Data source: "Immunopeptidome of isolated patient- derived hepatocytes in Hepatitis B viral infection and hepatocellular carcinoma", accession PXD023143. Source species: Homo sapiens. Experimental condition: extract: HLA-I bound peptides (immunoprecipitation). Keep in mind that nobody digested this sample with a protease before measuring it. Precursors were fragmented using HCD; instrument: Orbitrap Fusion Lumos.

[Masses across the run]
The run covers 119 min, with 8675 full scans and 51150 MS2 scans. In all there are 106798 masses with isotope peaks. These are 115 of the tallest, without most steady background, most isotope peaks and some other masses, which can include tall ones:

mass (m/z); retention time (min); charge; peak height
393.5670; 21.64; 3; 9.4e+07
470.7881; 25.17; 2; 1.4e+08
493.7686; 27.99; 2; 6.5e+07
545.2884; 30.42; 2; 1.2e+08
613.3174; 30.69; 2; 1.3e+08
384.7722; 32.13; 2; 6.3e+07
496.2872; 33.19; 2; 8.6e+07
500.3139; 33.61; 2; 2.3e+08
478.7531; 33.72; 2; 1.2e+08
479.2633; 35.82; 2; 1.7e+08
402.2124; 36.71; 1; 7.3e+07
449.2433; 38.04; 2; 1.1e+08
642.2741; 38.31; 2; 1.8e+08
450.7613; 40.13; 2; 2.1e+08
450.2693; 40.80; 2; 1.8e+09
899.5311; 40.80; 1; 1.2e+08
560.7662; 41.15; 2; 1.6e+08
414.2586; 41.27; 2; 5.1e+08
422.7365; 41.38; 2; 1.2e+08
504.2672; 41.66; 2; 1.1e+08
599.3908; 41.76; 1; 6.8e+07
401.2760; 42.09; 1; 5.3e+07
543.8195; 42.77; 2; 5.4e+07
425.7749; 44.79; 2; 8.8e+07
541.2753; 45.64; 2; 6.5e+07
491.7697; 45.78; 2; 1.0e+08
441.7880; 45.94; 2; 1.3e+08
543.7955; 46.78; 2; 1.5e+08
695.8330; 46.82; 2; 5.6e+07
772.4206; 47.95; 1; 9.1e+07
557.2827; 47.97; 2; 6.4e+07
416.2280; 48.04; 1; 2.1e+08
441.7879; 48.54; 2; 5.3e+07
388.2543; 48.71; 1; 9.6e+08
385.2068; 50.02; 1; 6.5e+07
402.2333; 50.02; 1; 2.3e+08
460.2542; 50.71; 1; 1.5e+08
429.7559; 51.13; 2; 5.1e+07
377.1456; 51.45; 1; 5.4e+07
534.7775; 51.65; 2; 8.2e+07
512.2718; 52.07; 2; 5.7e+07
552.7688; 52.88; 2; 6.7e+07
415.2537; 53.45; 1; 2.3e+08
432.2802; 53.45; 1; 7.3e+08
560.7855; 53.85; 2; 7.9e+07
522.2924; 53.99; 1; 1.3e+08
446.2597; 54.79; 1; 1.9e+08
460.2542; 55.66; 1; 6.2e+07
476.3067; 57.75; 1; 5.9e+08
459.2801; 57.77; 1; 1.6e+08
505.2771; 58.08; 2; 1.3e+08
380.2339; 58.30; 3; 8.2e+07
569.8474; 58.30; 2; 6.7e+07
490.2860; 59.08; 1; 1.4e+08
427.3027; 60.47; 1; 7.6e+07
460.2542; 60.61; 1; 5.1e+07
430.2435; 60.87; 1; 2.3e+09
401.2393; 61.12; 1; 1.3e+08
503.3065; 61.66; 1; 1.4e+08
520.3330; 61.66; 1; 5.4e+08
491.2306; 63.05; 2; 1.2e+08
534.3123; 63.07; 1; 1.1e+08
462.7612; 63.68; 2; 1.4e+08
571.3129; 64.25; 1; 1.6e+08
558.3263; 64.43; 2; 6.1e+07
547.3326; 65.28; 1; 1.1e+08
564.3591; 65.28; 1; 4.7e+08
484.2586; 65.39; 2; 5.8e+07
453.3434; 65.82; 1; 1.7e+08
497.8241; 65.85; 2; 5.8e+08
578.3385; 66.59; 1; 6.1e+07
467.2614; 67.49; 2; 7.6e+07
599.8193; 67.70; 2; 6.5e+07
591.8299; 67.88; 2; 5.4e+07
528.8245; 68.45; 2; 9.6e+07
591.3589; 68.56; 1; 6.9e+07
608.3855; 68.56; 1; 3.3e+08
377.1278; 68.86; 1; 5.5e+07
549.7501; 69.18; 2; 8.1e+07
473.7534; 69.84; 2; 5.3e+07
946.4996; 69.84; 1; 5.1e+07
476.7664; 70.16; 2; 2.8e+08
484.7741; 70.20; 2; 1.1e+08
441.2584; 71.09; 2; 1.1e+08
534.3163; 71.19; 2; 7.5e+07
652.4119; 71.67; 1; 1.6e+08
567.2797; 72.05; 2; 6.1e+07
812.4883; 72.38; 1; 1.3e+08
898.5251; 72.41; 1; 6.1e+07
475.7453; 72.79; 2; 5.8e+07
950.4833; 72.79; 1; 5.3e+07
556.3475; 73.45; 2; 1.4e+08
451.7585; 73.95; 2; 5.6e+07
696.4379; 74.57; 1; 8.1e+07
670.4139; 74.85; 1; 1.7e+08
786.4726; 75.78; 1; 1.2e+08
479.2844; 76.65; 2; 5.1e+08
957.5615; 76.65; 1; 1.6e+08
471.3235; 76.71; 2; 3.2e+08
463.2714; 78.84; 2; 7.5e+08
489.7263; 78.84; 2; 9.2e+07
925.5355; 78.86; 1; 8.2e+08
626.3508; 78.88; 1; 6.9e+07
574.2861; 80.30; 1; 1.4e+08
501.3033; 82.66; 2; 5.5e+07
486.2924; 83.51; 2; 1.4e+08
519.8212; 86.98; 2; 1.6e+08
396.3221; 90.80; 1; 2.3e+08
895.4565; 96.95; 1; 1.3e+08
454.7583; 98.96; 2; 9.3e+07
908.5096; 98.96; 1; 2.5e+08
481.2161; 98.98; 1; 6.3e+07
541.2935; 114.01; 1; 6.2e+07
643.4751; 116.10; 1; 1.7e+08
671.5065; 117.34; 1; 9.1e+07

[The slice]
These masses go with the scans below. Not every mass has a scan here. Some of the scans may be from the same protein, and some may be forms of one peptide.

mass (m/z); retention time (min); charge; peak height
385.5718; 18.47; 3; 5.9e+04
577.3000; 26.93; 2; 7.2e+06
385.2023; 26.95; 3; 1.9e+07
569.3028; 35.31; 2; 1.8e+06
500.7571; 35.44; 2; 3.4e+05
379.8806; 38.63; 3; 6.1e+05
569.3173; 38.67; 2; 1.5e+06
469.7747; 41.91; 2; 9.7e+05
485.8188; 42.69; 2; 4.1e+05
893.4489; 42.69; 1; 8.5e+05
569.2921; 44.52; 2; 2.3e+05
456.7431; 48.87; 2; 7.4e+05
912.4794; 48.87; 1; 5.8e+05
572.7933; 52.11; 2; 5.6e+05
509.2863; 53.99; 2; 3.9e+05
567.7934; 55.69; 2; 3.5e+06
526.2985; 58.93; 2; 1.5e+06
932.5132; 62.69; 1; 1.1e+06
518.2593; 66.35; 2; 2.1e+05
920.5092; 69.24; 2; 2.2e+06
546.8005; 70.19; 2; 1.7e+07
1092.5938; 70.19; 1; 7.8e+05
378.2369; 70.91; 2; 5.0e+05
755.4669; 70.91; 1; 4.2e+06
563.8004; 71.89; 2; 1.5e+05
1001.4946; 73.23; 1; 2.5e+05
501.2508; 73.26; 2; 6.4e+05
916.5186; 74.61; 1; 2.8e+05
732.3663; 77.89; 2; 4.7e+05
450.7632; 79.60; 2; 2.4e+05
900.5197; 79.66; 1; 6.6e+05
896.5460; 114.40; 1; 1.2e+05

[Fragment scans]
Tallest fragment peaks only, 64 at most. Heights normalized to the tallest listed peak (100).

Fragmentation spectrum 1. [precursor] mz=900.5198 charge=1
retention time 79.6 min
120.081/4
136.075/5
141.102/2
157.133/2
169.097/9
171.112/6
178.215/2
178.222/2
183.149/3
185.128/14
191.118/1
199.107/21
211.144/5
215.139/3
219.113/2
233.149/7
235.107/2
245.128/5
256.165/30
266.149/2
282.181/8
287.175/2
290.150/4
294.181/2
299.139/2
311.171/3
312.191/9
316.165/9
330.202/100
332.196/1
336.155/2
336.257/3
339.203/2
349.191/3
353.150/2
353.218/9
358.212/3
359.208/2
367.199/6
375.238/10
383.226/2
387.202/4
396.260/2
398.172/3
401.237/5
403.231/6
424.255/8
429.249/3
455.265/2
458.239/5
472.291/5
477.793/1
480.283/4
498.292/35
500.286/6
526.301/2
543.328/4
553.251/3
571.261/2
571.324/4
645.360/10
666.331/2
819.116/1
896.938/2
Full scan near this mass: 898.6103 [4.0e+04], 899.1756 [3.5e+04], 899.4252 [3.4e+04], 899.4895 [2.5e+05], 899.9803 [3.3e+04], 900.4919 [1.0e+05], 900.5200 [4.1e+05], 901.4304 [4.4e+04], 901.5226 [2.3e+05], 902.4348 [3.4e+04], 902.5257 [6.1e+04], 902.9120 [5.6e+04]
Interpreted peaks:
- 330.202: y3
- 498.292: y5
- 256.165: b3
- 199.107: internal PT
- 185.128: b2
- 375.238: a4
- 645.360: y6
- 169.097: internal PA
- 312.191: y3-H2O
- 316.165: internal AFP
- 233.149: y2
- 171.112: internal PT-CO
- 403.231: b4
- 500.286: b5
- 367.199: internal PAPT
- 401.237: y4
- 245.128: internal FP
- 472.291: a5
- 387.202: internal AAFP
- 571.324: b6
- 543.328: a6
- 290.150: internal AAF
- 480.283: y5-H2O
- 120.081: imm(F)
- 215.139: y2-H2O
- 157.133: a2
- 141.102: internal PA-CO
- 383.226: y4-H2O
- 219.113: internal AF
- 266.149: internal PAP
- 191.118: internal AF-CO
Interpretation: IAAFPAPTI, 0.99

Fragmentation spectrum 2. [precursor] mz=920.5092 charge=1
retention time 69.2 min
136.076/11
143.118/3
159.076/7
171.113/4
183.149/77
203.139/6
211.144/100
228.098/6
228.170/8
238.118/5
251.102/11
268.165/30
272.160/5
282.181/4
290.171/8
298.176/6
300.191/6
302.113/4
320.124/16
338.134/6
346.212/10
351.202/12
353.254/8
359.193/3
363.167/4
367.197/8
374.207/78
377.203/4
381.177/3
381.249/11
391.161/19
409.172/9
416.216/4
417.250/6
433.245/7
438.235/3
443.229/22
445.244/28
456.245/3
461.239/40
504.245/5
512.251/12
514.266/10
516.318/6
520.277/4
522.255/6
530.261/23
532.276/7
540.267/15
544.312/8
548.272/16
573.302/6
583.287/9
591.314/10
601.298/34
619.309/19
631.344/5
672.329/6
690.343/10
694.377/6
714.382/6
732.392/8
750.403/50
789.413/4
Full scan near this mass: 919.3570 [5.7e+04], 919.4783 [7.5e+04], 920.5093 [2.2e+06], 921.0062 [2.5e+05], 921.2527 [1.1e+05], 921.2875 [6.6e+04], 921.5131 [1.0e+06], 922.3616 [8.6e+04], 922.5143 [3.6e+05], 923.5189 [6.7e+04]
Interpreted peaks:
- 750.403: y7
- 268.165: b3
- 540.267: y5
- 381.249: b4
- 136.076: imm(Y)
- 290.171: y3
- 544.312: b5
- 732.392: y7-H2O
- 353.254: a4
- 203.139: y2
- 522.255: y5-H2O
- 516.318: a5
- 631.344: b6
- 272.160: y3-H2O
- 171.113: b2
- 377.203: y4
- 789.413: b8
- 359.193: y4-H2O
- 143.118: a2
Interpretation: AVPIYSSAL, 0.99

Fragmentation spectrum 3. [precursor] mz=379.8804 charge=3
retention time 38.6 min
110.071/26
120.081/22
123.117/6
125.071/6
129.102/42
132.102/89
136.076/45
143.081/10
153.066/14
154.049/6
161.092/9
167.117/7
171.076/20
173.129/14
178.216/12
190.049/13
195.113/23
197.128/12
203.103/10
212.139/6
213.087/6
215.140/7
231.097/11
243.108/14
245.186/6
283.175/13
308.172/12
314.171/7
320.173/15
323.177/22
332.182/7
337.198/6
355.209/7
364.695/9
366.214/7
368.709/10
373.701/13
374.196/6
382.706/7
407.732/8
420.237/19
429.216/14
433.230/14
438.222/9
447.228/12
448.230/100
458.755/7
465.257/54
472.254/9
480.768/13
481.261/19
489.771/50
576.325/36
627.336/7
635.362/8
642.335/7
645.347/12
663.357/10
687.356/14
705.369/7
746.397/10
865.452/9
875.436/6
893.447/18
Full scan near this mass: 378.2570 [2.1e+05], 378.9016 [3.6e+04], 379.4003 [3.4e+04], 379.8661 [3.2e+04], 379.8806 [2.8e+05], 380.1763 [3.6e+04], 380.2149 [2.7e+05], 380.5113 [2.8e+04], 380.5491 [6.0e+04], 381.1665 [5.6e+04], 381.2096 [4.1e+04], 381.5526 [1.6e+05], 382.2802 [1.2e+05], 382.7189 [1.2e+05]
Interpreted peaks:
- 448.230: b3
- 132.102: y1
- 136.076: imm(Y)
- 576.325: b4
- 323.177: b5-H2O++
- 420.237: a3
- 893.447: b7
- 320.173: b2
- 373.701: b6-H2O++
- 645.347: b5-H2O
- 447.228: b7++
- 231.097: internal TE
- 746.397: b6-H2O
- 203.103: internal TE-CO
- 663.357: b5
- 865.452: a7
- 438.222: b7-H2O++
- 635.362: a5
- 332.182: b5++
- 382.706: b6++
- 875.436: b7-H2O
- 213.087: internal TE-H2O
- 245.186: y2
- 374.196: b6-NH3++
Interpretation: RYQKSTELL, 0.99

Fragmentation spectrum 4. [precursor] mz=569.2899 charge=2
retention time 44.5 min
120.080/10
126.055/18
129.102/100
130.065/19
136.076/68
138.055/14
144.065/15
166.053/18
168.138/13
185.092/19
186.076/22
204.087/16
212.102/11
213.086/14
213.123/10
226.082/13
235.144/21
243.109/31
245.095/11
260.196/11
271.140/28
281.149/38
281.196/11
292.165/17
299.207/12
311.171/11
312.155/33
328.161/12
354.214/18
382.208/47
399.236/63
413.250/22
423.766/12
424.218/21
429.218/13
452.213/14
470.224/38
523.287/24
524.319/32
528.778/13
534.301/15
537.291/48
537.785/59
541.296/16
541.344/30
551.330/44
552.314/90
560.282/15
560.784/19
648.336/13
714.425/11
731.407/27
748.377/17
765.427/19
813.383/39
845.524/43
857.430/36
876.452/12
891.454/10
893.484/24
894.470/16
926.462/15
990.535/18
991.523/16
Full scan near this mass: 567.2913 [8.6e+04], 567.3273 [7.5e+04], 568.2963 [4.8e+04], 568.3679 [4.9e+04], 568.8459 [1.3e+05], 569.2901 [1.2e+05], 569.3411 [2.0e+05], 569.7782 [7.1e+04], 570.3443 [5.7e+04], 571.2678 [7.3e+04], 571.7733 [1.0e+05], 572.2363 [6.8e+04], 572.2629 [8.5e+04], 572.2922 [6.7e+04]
Interpreted peaks:
- 136.076: imm(Y)
- 537.291: prec-CH4SO++
- 281.149: y2
- 857.430: b7
- 893.484: y7
- 560.784: prec-H2O++ isotope
- 765.427: y6
- 990.535: y8
- 560.282: prec-H2O++
- 429.218: b7++
- 876.452: y7-NH3
- 245.095: b2
Interpretation: M(ox)PQNRTIYV, 0.99

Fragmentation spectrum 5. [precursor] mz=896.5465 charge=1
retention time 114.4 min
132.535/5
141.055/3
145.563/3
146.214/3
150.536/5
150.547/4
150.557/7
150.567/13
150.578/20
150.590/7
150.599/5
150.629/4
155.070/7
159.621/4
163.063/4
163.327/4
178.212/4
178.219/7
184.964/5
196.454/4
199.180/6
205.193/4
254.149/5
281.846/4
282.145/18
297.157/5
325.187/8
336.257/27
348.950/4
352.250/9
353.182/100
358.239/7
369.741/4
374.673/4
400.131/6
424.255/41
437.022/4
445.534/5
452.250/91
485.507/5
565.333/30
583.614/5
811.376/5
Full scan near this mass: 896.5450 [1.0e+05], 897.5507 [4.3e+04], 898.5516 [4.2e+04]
Interpreted peaks:
- 353.182: b4
- 452.250: b5
- 424.255: a5
- 565.333: b6
- 282.145: b3
- 325.187: a4
- 254.149: a3
Interpretation: (pyro)-QAVAVILSL, 0.95

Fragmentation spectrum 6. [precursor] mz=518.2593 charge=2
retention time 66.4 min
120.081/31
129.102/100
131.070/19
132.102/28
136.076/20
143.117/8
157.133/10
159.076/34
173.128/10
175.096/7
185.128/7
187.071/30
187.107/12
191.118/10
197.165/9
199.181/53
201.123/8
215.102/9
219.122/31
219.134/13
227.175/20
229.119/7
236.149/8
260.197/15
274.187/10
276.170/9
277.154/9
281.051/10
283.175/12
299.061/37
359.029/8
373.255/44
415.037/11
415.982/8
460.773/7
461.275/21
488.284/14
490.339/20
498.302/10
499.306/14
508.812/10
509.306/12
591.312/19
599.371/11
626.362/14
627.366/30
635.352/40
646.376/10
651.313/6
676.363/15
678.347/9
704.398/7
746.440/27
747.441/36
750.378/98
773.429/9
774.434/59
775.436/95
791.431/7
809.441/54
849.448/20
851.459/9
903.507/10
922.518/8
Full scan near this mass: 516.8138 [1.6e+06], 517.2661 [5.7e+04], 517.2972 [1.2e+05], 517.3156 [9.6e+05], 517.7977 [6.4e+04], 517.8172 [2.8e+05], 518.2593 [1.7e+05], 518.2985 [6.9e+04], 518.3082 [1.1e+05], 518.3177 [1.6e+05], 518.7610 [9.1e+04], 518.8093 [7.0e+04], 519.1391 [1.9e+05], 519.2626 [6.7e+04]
Interpreted peaks:
- 750.378: y6
- 373.255: y3
- 635.352: y5
- 159.076: a2
- 120.081: imm(F)
- 187.071: b2
- 849.448: y7
- 488.284: y4
- 274.187: y2
Interpretation: DAVDFDVRV, 0.99

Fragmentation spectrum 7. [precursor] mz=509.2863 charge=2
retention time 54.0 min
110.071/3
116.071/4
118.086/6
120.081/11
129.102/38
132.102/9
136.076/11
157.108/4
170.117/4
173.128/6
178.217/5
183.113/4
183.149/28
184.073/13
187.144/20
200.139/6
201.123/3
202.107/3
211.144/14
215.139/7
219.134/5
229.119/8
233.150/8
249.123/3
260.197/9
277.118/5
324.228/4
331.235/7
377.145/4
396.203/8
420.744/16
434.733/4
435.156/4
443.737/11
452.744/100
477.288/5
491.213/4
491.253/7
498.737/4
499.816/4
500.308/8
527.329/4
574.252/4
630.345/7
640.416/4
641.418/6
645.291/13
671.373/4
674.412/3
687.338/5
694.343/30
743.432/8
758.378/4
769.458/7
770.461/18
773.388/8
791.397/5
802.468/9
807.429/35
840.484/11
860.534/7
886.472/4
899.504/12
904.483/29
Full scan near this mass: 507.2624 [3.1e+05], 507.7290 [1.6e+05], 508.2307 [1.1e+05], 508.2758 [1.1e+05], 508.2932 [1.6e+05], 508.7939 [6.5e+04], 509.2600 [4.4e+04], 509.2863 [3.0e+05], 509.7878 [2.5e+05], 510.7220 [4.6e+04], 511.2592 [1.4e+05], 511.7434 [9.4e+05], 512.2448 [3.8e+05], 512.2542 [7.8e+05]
Interpreted peaks:
- 452.744: y8++
- 807.429: y7
- 694.343: y6
- 904.483: y8
- 183.149: a2
- 420.744: y8-CH4SO++
- 211.144: b2
- 645.291: internal PLSM(ox)EA
- 443.737: b8++
- 840.484: y8-CH4SO
- 132.102: y1
- 260.197: y2
- 743.432: y7-CH4SO
- 630.345: y6-CH4SO
- 331.235: y3
- 173.128: internal LS-CO
- 200.139: internal AK
- 477.288: prec-CH4SO++
- 687.338: b6
- 183.113: internal LS-H2O
- 758.378: b7
- 574.252: internal PLSM(ox)E
- 434.733: b8-H2O++
- 886.472: b8
- 435.156: internal SM(ox)EA
- 324.228: b3
- 201.123: internal LS
Interpretation: LPLSM(ox)EAKI, 0.99

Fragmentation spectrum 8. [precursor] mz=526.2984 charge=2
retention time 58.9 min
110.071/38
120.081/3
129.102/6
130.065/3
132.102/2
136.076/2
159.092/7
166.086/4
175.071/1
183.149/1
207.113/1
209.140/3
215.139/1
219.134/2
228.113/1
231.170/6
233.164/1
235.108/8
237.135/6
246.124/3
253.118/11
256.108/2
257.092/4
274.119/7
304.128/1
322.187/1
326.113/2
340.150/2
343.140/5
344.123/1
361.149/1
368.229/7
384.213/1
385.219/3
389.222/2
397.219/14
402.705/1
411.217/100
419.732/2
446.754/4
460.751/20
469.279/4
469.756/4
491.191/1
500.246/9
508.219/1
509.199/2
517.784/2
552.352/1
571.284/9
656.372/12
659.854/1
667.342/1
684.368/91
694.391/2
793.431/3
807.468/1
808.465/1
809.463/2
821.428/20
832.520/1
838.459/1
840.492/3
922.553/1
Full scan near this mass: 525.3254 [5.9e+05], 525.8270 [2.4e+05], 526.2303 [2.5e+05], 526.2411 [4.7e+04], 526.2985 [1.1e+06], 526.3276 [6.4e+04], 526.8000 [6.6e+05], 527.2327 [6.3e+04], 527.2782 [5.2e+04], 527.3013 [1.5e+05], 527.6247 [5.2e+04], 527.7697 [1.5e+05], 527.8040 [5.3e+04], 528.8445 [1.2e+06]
Interpreted peaks:
- 411.217: b7++
- 684.368: b6
- 110.071: imm(H)
- 460.751: b8++
- 821.428: b7
- 656.372: a6
- 500.246: b4
- 571.284: b5
- 368.229: y3
- 231.170: y2
- 237.135: internal HV
- 793.431: a7
- 385.219: b3
- 209.140: internal HV-CO
- 132.102: y1
- 517.784: prec-NH3++
- 402.705: b7-NH3++
- 322.187: internal AIH
- 667.342: b6-NH3
- 552.352: y5
Interpretation: RLDDAIHVL, 0.99

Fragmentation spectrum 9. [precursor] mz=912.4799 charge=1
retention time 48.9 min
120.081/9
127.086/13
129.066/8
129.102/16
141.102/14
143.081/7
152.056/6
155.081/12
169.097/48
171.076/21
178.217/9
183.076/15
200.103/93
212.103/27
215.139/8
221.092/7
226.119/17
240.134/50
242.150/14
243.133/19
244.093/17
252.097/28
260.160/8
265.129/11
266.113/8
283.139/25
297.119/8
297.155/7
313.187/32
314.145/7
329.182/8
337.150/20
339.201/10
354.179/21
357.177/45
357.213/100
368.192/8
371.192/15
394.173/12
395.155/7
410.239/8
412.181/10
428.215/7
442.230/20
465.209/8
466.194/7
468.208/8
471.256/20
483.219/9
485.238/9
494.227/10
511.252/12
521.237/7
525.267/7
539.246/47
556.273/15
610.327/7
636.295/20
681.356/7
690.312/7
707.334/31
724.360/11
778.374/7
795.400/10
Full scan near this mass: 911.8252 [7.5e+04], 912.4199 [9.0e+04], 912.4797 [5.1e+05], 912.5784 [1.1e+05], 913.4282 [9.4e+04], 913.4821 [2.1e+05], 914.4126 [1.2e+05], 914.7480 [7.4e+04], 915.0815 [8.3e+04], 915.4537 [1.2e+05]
Interpreted peaks:
- 357.213: y4
- 200.103: b2
- 240.134: internal PAA
- 539.246: b5-NH3
- 357.177: internal LEN
- 313.187: b3
- 707.334: b7-NH3
- 283.139: internal NPA
- 354.179: internal NPAA
- 636.295: b6-NH3
- 442.230: b4
- 471.256: y5
- 371.192: internal QLE
- 556.273: b5
- 242.150: y3-H2O
- 724.360: b7
- 795.400: b8
- 412.181: internal ENPA
- 339.201: y4-H2O
- 485.238: internal QLEN
- 260.160: y3
- 778.374: b8-NH3
Interpretation: AQLENPAAV, 0.99

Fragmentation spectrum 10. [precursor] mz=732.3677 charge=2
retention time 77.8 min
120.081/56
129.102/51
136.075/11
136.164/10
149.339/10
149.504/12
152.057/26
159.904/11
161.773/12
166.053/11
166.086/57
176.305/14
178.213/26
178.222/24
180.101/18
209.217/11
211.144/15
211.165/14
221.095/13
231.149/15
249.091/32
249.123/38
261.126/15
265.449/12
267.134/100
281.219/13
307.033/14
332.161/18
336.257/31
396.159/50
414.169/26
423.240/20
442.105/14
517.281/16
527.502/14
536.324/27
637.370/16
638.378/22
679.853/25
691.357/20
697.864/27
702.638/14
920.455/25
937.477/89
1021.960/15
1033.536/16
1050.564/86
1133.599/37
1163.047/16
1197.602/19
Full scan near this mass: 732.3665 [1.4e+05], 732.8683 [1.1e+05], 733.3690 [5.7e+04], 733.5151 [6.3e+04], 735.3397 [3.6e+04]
Interpreted peaks:
- 267.134: y2
- 937.477: b8
- 1050.564: b9
- 166.086: y1
- 120.081: imm(F)
- 396.159: y3-H2O
- 249.123: y2-H2O
- 1133.599: b10-CH4SO
- 249.091: internal M(ox)T
- 536.324: b4
- 414.169: y3
- 920.455: b8-NH3
- 423.240: b3
- 1197.602: b10
- 1033.536: b9-NH3
- 637.370: b5
- 261.126: internal IM(ox)
- 221.095: internal M(ox)T-CO
Interpretation: KFFLTNGEIM(ox)TF, 0.99

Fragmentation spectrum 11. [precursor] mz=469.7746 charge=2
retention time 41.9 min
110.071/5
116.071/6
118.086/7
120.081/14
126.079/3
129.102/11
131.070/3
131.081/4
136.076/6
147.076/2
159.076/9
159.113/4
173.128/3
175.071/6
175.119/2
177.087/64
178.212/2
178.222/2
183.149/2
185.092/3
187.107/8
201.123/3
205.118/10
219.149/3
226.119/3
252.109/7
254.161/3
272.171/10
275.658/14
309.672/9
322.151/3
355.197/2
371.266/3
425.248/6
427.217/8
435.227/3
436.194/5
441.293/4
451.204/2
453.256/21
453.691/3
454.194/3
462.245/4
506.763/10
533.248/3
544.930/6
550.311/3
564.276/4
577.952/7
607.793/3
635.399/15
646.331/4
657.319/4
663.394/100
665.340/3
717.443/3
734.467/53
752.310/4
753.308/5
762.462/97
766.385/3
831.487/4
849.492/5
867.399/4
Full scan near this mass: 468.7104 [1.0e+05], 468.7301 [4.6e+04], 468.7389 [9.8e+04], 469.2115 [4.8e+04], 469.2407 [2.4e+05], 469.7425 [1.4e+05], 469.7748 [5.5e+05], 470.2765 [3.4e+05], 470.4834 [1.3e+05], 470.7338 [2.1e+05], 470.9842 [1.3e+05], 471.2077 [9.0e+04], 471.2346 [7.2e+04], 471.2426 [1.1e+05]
Interpreted peaks:
- 663.394: b6
- 762.462: b7
- 177.087: y2
- 734.467: a7
- 453.256: b4
- 635.399: a6
- 275.658: b5++
- 159.076: y2-H2O
- 187.107: internal VS
- 425.248: b8++
- 849.492: b8
- 159.113: internal VS-CO
- 831.487: b8-H2O
- 550.311: b5
- 226.119: internal PQ
- 254.161: b2
Interpretation: RPQAPLVSA, 0.99

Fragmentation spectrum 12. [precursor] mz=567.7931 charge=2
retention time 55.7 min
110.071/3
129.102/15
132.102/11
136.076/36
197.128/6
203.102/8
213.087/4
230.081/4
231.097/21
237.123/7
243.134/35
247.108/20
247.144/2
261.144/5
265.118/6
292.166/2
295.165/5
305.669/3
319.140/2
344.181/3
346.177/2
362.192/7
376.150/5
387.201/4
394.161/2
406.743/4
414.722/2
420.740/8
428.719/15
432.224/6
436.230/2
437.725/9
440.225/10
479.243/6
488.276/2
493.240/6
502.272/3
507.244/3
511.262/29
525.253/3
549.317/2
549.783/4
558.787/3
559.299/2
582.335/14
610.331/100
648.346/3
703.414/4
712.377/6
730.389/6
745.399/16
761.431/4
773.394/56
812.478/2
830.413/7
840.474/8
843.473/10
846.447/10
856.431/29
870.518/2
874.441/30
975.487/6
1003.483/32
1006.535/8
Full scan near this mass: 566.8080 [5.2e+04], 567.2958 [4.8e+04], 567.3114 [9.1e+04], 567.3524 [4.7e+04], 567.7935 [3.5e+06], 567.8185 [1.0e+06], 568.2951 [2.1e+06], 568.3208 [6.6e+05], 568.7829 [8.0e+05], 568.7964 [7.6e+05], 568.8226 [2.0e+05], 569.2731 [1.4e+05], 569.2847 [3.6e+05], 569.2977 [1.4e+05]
Interpreted peaks:
- 610.331: b6
- 773.394: b7
- 136.076: imm(Y)
- 243.134: y2-H2O
- 1003.483: b9
- 874.441: b8
- 856.431: b8-H2O
- 511.262: b5
- 231.097: internal TE
- 247.108: internal YT-H2O
- 745.399: a7
- 428.719: b8-H2O++
- 582.335: a6
- 132.102: y1
- 440.225: b4
- 846.447: a8
- 437.725: b8++
- 203.102: internal TE-CO
- 237.123: internal YT-CO
- 362.192: y3
- 975.487: a9
- 493.240: b9-H2O++
- 265.118: internal YT
- 376.150: internal YTE-H2O
- 261.144: y2
- 213.087: internal PD
- 387.201: b7++
- 305.669: b6++
- 507.244: y4-H2O
- 558.787: prec-H2O++
- 525.253: y4
- 344.181: y3-H2O
- 394.161: internal YTE
Interpretation: RAPDAVYTEL, 0.99
Further peaks fit a co-eluting peptide: KYLGQLHYL/2 at m/z 567.82, with b2 292.166, y2 295.165, y3 432.224, b6 703.414, y6 730.389, b7 840.474, y7 843.473, y8 1006.535

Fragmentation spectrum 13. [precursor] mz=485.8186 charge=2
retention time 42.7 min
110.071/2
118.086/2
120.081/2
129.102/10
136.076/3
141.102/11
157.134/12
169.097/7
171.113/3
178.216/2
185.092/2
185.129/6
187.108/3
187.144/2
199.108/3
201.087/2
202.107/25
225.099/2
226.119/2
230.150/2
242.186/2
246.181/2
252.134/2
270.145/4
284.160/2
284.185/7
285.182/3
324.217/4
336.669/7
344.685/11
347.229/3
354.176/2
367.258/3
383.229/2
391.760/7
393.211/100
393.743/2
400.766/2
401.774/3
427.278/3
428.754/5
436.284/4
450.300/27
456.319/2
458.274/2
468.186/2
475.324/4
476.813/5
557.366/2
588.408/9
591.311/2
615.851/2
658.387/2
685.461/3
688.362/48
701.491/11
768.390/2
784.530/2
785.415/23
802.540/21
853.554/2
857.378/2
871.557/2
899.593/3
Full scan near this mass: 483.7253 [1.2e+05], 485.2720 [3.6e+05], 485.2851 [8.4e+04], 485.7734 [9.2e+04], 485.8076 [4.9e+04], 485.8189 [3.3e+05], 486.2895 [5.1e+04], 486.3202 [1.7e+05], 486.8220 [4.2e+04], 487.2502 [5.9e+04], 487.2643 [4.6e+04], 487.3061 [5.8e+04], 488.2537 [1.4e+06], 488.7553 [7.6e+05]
Interpreted peaks:
- 450.300: y8++
- 802.540: y7
- 141.102: a2
- 701.491: y6
- 588.408: y5
- 169.097: b2
- 476.813: prec-H2O++
- 270.145: b3
- 475.324: y4
- 347.229: y3
- 401.774: y7++
- 427.278: b8++
- 899.593: y8
- 383.229: b4
- 246.181: y2
- 252.134: b3-H2O
- 784.530: y7-H2O
- 118.086: y1
- 456.319: internal TLLK
- 853.554: b8
Interpretation: APTLLKTKV, 0.99

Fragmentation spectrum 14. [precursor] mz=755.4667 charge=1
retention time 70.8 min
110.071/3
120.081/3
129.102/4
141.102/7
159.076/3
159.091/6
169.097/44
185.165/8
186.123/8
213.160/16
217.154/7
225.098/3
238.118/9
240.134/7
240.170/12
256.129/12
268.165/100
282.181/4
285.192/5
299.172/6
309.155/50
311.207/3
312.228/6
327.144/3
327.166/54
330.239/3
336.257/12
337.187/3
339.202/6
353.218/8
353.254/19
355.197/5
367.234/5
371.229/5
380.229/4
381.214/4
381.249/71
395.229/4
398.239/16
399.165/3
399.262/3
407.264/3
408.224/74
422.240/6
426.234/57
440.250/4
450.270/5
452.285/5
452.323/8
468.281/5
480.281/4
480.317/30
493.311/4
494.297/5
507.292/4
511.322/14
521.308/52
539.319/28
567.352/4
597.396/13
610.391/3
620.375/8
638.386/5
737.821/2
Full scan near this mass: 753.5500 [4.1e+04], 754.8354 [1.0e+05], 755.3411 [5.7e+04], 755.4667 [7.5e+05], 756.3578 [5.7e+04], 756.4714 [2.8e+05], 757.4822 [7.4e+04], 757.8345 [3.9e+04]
Interpreted peaks:
- 268.165: internal PAV
- 408.224: b5-H2O
- 381.249: internal PAVL
- 426.234: b5
- 327.166: b4
- 521.308: b6-H2O
- 309.155: b4-H2O
- 169.097: internal AP
- 480.317: internal PAVLV
- 539.319: b6
- 213.160: internal VL
- 398.239: a5
- 511.322: a6
- 597.396: y6
- 256.129: b3
- 185.165: internal VL-CO
- 620.375: b7-H2O
- 217.154: y2
- 240.134: internal APA
- 141.102: internal AP-CO
- 299.172: a4
- 339.202: internal APAV
- 312.228: y3-H2O
- 638.386: b7
- 610.391: a7
- 330.239: y3
- 159.076: b2
Interpretation: SAPAVLVV, 0.90

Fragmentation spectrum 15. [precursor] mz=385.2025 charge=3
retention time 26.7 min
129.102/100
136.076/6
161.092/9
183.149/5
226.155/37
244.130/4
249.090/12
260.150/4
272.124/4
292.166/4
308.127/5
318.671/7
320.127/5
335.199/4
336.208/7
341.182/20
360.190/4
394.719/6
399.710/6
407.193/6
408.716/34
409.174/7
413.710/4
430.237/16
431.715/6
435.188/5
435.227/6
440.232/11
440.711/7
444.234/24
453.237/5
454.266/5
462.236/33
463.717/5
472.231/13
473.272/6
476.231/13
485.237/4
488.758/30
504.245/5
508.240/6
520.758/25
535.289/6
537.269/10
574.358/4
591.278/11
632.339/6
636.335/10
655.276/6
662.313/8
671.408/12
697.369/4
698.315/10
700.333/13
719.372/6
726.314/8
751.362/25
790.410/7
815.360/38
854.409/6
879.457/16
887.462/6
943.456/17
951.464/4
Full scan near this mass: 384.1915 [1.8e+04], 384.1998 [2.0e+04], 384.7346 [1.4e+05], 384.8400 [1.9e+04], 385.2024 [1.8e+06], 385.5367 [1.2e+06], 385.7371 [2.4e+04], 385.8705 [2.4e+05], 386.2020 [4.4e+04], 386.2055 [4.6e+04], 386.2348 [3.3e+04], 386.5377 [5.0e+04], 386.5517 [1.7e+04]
Interpreted peaks:
- 815.360: y7
- 488.758: y9-CH4SO++
- 751.362: y7-CH4SO
- 520.758: y9++
- 341.182: internal PKD
- 943.456: y8
- 879.457: y8-CH4SO
- 472.231: y8++
- 700.333: y6
- 440.232: y8-CH4SO++
- 537.269: y5
- 636.335: y6-CH4SO
- 161.092: y2
- 409.174: y4
- 473.272: y5-CH4SO
- 508.240: internal DYKT
- 632.339: internal PKDYK
- 535.289: internal KDYK
- 136.076: imm(Y)
- 407.193: internal KDY
- 454.266: b4
- 320.127: internal TM(ox)A
- 504.245: internal PKDY
- 308.127: y3
- 183.149: a2
- 463.717: y8-NH3++
- 244.130: y3-CH4SO
Interpretation: IPKDYKTM(ox)AA, 0.99

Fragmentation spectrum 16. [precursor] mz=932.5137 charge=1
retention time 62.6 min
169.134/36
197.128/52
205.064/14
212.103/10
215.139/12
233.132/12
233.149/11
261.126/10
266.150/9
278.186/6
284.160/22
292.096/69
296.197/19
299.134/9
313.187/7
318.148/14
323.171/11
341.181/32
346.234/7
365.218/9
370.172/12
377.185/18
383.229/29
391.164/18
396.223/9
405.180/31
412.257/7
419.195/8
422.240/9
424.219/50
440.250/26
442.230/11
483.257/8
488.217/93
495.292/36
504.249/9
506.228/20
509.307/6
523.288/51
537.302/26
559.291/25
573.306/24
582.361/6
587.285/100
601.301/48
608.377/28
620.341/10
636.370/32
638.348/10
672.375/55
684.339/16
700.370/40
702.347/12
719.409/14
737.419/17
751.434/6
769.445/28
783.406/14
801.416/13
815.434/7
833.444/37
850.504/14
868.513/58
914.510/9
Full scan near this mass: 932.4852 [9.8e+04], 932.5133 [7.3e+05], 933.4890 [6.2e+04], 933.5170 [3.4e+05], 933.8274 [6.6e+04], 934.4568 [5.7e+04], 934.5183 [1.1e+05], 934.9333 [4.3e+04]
Interpreted peaks:
- 587.285: b6
- 488.217: internal PVSGM(ox)
- 292.096: internal SGM(ox)
- 868.513: prec-CH4SO
- 672.375: a7
- 197.128: b2
- 523.288: b6-CH4SO
- 601.301: internal PVSGM(ox)I
- 700.370: b7
- 833.444: y8
- 169.134: a2
- 636.370: b7-CH4SO
- 341.181: internal PVSG
- 405.180: internal SGM(ox)I
- 383.229: b4
- 769.445: y8-CH4SO
- 440.250: b5
- 559.291: a6
- 284.160: internal PVS
- 296.197: b3
- 391.164: internal VSGM(ox)
- 737.419: b8-CH4SO
- 783.406: b8-H2O
- 318.148: internal GM(ox)I
- 801.416: b8
- 215.139: y2-H2O
- 233.149: y2
- 365.218: b4-H2O
- 266.150: internal PVS-H2O
- 422.240: b5-H2O
- 419.195: internal GM(ox)IT
- 815.434: y8-H2O
- 412.257: a5
- 346.234: y3
Interpretation: VPVSGM(ox)ITI, 0.99

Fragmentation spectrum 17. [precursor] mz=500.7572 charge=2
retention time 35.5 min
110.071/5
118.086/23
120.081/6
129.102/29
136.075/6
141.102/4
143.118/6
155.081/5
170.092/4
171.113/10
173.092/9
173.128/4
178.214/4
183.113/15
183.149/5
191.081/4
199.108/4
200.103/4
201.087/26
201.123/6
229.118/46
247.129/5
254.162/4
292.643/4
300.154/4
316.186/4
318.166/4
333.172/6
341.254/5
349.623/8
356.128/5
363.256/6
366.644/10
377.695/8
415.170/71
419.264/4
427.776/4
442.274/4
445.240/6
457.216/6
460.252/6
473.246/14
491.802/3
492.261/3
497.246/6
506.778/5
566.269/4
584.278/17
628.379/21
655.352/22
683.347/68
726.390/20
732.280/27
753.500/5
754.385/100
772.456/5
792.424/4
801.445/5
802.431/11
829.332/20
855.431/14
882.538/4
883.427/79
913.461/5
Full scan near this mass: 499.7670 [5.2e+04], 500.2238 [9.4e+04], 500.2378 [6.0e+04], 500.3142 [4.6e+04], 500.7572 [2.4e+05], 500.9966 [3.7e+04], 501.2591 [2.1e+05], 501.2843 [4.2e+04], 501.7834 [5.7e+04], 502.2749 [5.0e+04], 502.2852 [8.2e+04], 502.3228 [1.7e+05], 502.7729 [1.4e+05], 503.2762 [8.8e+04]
Interpreted peaks:
- 754.385: b7
- 883.427: b8
- 683.347: b6
- 229.118: y2-H2O
- 201.087: internal AE
- 118.086: y1
- 655.352: a6
- 726.390: a7
- 584.278: b5
- 855.431: a8
- 171.113: internal VA
- 173.092: internal AE-CO
- 377.695: b7++
- 143.118: internal VA-CO
- 333.172: b6-H2O++
- 497.246: b4
- 247.129: y2
- 566.269: b5-H2O
- 300.154: y3-H2O
- 254.162: b2
- 292.643: b5++
- 318.166: y3
Interpretation: RPQDSVAEV, 0.99

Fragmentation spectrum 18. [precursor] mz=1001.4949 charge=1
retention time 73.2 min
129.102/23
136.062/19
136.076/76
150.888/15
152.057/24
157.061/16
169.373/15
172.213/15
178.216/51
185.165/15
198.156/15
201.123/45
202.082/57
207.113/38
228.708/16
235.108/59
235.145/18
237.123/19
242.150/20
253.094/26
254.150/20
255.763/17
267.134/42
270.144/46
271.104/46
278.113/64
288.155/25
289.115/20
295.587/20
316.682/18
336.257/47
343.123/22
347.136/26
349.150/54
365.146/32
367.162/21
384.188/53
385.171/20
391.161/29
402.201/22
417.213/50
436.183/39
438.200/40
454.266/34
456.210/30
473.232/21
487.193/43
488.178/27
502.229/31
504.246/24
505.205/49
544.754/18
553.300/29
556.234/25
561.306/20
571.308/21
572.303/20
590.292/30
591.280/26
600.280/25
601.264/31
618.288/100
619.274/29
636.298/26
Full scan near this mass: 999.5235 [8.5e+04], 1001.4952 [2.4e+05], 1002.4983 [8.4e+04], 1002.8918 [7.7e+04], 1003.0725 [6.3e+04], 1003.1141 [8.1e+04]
Interpreted peaks:
- 618.288: b6-H2O
- 136.076: imm(Y)
- 235.108: b2
- 349.150: b3
- 505.205: b5-H2O
- 270.144: internal SSL-H2O
- 271.104: internal NSS-H2O
- 267.134: y2
- 436.183: b4
- 207.113: a2
- 365.146: internal YNS
- 619.274: b6-NH3
- 636.298: b6
- 347.136: internal YNS-H2O
- 288.155: internal SSL
- 402.201: internal NSSL
- 289.115: internal NSS
Interpretation: AYNSSLVTF, 0.90

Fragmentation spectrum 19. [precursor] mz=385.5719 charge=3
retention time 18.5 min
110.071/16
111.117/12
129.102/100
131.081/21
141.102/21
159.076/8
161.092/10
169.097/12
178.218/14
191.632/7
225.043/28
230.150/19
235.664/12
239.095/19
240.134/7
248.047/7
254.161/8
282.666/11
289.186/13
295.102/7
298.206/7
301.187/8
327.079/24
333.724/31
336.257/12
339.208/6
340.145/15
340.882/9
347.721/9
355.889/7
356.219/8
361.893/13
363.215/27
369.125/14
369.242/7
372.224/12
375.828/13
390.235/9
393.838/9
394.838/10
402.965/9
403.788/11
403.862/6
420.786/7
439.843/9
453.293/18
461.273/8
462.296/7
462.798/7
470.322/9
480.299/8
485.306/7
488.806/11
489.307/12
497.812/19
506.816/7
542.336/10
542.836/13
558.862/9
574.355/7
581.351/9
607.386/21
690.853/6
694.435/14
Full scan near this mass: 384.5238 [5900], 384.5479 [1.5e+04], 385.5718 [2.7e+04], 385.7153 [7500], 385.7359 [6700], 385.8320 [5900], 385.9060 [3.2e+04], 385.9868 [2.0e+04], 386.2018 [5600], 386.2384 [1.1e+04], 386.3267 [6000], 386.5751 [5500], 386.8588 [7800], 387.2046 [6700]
Interpreted peaks:
- 141.102: a2
- 497.812: b9++
- 453.293: b4
- 694.435: b6
- 289.186: y3
- 542.836: y10++ isotope
- 361.893: y10+++
- 489.307: b9-H2O++ isotope
- 169.097: b2
- 372.224: y4-H2O
- 282.666: b5-NH3++
- 488.806: b9-H2O++
- 161.092: y2
- 542.336: y10++
- 581.351: b5
- 390.235: y4
- 347.721: b6++
- 461.273: y5
- 301.187: internal ATK
- 574.355: y6
- 339.208: b6-NH3++
Interpretation: APRKQLATKAA, 0.99

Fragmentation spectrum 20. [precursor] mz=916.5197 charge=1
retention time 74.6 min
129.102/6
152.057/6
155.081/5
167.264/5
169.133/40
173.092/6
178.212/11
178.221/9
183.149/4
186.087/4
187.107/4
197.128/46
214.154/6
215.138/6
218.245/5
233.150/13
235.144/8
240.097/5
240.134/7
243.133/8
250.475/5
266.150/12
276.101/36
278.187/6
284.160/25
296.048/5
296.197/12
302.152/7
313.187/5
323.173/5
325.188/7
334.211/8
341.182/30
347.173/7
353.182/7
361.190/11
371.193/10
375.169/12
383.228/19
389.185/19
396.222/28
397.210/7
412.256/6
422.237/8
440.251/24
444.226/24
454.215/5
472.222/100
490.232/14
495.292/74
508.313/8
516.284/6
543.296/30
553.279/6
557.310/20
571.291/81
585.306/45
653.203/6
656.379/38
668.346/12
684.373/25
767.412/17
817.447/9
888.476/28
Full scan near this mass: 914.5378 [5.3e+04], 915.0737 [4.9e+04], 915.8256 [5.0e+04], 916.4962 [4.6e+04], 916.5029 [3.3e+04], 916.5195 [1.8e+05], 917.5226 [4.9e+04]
Relative to scan 16, this peptide measures about 15.99 Da lighter. The peaks in common include that scan's b2, b3, b4, b5 and y2. Moved by the same mass: scan 16's b6 to 571.291, b7 to 684.373, y8 to 817.447.
Interpreted peaks:
- 472.222: internal PVSGM
- 571.291: b6
- 197.128: b2
- 585.306: internal PVSGMI
- 169.133: a2
- 656.379: a7
- 276.101: internal SGM
- 341.182: internal PVSG
- 543.296: a6
- 684.373: b7
- 284.160: internal PVS
- 440.251: b5
- 383.228: b4
- 389.185: internal SGMI
- 767.412: b8-H2O
- 233.150: y2
- 296.197: b3
- 266.150: internal PVS-H2O
- 375.169: internal VSGM
- 817.447: y8
- 422.237: b5-H2O
- 302.152: internal GMI
- 412.256: a5
- 553.279: b6-H2O
- 215.138: y2-H2O
- 516.284: y5-H2O
Interpretation: VPVSGMITI, 0.99

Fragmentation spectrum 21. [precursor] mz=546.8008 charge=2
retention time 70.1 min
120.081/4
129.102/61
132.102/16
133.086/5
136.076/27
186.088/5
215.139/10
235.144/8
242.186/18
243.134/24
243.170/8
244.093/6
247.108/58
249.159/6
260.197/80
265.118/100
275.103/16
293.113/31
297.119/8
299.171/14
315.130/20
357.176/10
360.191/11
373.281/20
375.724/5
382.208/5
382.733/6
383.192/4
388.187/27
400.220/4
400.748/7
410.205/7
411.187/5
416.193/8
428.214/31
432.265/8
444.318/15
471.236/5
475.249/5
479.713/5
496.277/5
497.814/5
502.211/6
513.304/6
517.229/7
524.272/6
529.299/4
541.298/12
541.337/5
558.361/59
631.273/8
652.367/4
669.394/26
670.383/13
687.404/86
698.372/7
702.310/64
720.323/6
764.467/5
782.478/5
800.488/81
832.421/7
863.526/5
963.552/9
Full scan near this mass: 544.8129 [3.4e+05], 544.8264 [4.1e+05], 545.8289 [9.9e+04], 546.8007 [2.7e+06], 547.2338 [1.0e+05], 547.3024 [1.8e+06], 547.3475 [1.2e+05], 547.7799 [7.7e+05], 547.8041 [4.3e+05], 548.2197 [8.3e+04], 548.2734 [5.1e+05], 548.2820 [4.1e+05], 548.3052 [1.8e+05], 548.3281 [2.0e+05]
Interpreted peaks:
- 265.118: a2
- 687.404: y6
- 800.488: y7
- 260.197: y2
- 702.310: b6-H2O
- 558.361: y5
- 428.214: internal LENA
- 293.113: b2
- 136.076: imm(Y)
- 388.187: b3-H2O
- 669.394: y6-H2O
- 243.134: internal LE
- 315.130: internal ENA
- 373.281: y3
- 242.186: y2-H2O
- 275.103: b2-H2O
- 132.102: y1
- 444.318: y4
- 299.171: internal NAL
- 670.383: y6-NH3
- 357.176: internal LEN
- 215.139: internal LE-CO
- 963.552: y8
- 243.170: y2-NH3
- 297.119: internal ENA-H2O
- 631.273: b5-H2O
- 400.748: y7++
- 517.229: b4-H2O
- 244.093: internal EN
- 720.323: b6
- 186.088: internal NA
- 541.337: y5-NH3
- 782.478: y7-H2O
Interpretation: EYLENALKL, 0.99

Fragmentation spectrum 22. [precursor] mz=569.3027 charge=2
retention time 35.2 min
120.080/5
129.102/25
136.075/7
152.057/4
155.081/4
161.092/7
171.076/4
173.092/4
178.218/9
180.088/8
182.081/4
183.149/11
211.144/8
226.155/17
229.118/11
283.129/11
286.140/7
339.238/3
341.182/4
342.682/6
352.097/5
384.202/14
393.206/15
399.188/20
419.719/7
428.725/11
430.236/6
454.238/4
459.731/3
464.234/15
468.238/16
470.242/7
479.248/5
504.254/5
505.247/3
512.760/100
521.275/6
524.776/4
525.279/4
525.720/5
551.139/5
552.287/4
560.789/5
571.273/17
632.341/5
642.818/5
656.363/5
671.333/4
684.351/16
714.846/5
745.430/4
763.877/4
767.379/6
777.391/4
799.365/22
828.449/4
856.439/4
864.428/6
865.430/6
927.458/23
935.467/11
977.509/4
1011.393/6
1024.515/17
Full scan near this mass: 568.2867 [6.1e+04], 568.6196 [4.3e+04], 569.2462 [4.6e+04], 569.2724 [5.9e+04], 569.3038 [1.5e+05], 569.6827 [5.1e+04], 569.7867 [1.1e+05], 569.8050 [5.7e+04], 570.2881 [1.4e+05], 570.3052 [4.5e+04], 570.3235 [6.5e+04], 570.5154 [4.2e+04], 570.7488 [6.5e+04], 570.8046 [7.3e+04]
Compared with scan 15, this peptide measures about 15.99 Da lighter. The peaks in common include that scan's y2. Shifted by that mass, divided by the ion's charge: scan 15's y5 to 521.275, y7 to 799.365, y8 to 927.458, y8++ to 464.234, y9++ to 512.760.
Interpreted peaks:
- 512.760: y9++
- 927.458: y8
- 799.365: y7
- 226.155: internal PK
- 1024.515: y9
- 464.234: y8++
- 183.149: a2
- 211.144: b2
- 161.092: y2
- 136.075: imm(Y)
- 521.275: y5
- 560.789: prec-NH3++
- 504.254: y5-NH3
- 632.341: internal PKDYK
- 525.279: b9++ isotope
- 977.509: b8
- 745.430: b6
- 341.182: internal PKD
- 524.776: b9++
- 339.238: b3
Interpretation: IPKDYKTMAA, 0.99

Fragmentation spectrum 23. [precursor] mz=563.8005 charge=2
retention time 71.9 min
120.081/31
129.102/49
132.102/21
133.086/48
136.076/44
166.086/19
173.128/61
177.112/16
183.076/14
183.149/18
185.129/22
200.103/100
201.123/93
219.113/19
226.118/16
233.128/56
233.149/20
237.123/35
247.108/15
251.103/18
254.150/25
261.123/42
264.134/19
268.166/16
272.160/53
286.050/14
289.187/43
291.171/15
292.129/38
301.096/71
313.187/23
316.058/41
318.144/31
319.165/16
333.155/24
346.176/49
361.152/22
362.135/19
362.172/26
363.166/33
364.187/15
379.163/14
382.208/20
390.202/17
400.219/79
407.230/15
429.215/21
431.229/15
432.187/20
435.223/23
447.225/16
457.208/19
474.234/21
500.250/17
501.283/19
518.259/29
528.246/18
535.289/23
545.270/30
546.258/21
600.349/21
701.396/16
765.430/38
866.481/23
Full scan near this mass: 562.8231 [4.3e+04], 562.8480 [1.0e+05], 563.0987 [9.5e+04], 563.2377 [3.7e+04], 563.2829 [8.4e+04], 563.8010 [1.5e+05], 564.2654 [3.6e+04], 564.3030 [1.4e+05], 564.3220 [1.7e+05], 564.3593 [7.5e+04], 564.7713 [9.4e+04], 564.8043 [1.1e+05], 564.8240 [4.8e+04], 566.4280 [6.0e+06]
Interpreted peaks:
- 233.128: a2
- 136.076: imm(Y)
- 261.123: b2
- 765.430: y6
- 120.081: imm(F)
- 362.172: b3
- 866.481: y7
- 166.086: y1
Interpretation: PYTPQFKVF, 0.90

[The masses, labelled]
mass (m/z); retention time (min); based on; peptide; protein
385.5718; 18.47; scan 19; APRKQLATKAA; H3-3A (or a close relative)
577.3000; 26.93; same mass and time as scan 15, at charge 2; IPKDYKTM(ox)AA; PRKAR1A
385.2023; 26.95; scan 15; IPKDYKTM(ox)AA; PRKAR1A
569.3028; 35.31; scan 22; IPKDYKTMAA; PRKAR1A
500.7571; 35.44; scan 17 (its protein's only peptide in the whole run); RPQDSVAEV; MATN2 (rests on one peptide)
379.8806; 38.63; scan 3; RYQKSTELL; H3-3A (or a close relative)
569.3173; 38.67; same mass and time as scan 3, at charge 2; RYQKSTELL; H3-3A (or a close relative)
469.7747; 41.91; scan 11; RPQAPLVSA; ARFGEF1
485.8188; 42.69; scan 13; APTLLKTKV; RREB1
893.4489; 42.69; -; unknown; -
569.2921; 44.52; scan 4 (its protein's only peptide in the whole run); M(ox)PQNRTIYV; FAM111A (rests on one peptide)
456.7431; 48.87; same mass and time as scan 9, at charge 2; AQLENPAAV; GBP4
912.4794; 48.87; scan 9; AQLENPAAV; GBP4
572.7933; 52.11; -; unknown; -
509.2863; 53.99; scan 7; LPLSM(ox)EAKI; RREB1
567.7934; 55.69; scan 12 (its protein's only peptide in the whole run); RAPDAVYTEL; FXYD5 (rests on one peptide)
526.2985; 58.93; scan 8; RLDDAIHVL; TCF4 (or a close relative)
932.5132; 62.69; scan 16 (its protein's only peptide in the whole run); VPVSGM(ox)ITI; NFYA (rests on one peptide)
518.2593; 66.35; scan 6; DAVDFDVRV; ARFGEF1
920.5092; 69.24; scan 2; AVPIYSSAL; RREB1
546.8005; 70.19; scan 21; EYLENALKL; GBP4 (or a close relative)
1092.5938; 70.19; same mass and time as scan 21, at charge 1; EYLENALKL; GBP4 (or a close relative)
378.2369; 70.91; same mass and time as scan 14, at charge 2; SAPAVLVV; ETNK1
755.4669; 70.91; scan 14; SAPAVLVV; ETNK1
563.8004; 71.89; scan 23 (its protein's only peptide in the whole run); PYTPQFKVF; NFAM1 (rests on one peptide)
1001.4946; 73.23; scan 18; AYNSSLVTF; ENG
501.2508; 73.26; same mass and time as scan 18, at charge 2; AYNSSLVTF; ENG
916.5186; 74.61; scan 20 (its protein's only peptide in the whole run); VPVSGMITI; NFYA (rests on one peptide)
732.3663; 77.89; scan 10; KFFLTNGEIM(ox)TF; MBL2
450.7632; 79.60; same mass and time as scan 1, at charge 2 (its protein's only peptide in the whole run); IAAFPAPTI; ECHDC2 (rests on one peptide)
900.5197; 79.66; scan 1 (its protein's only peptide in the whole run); IAAFPAPTI; ECHDC2 (rests on one peptide)
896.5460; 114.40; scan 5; (pyro)-QAVAVILSL; TCF4 (or a close relative)

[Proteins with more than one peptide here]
- Scans 2, 7 and 13: 3 peptides of Ras-responsive element-binding protein 1 (RREB1, Q92766). These scans cover residues 606-614, 1015-1023 and 1078-1086 of its 1687 residues.
- Scans 3 and 19: 2 peptides of Histone H3.3 (H3-3A, P84243). These scans cover residues 16-26 and 54-62 of its 136 residues. Each could also come from a close relative.
- Scans 5 and 8: 2 peptides of Transcription factor 4 (TCF4, P15884). These scans cover residues 392-400 and 609-617 of its 667 residues. Each could also come from a close relative.
- Scans 6 and 11: 2 peptides of Brefeldin A-inhibited guanine nucleotide-exchange protein 1 (ARFGEF1, Q9Y6D6). These scans cover residues 1584-1592 and 1655-1663 of its 1849 residues.
- Scans 9 and 21: 2 peptides of Guanylate-binding protein 4 (GBP4, Q96PP9). These scans cover residues 213-221 and 334-342 of its 640 residues. 1 of the peptides could also come from a close relative.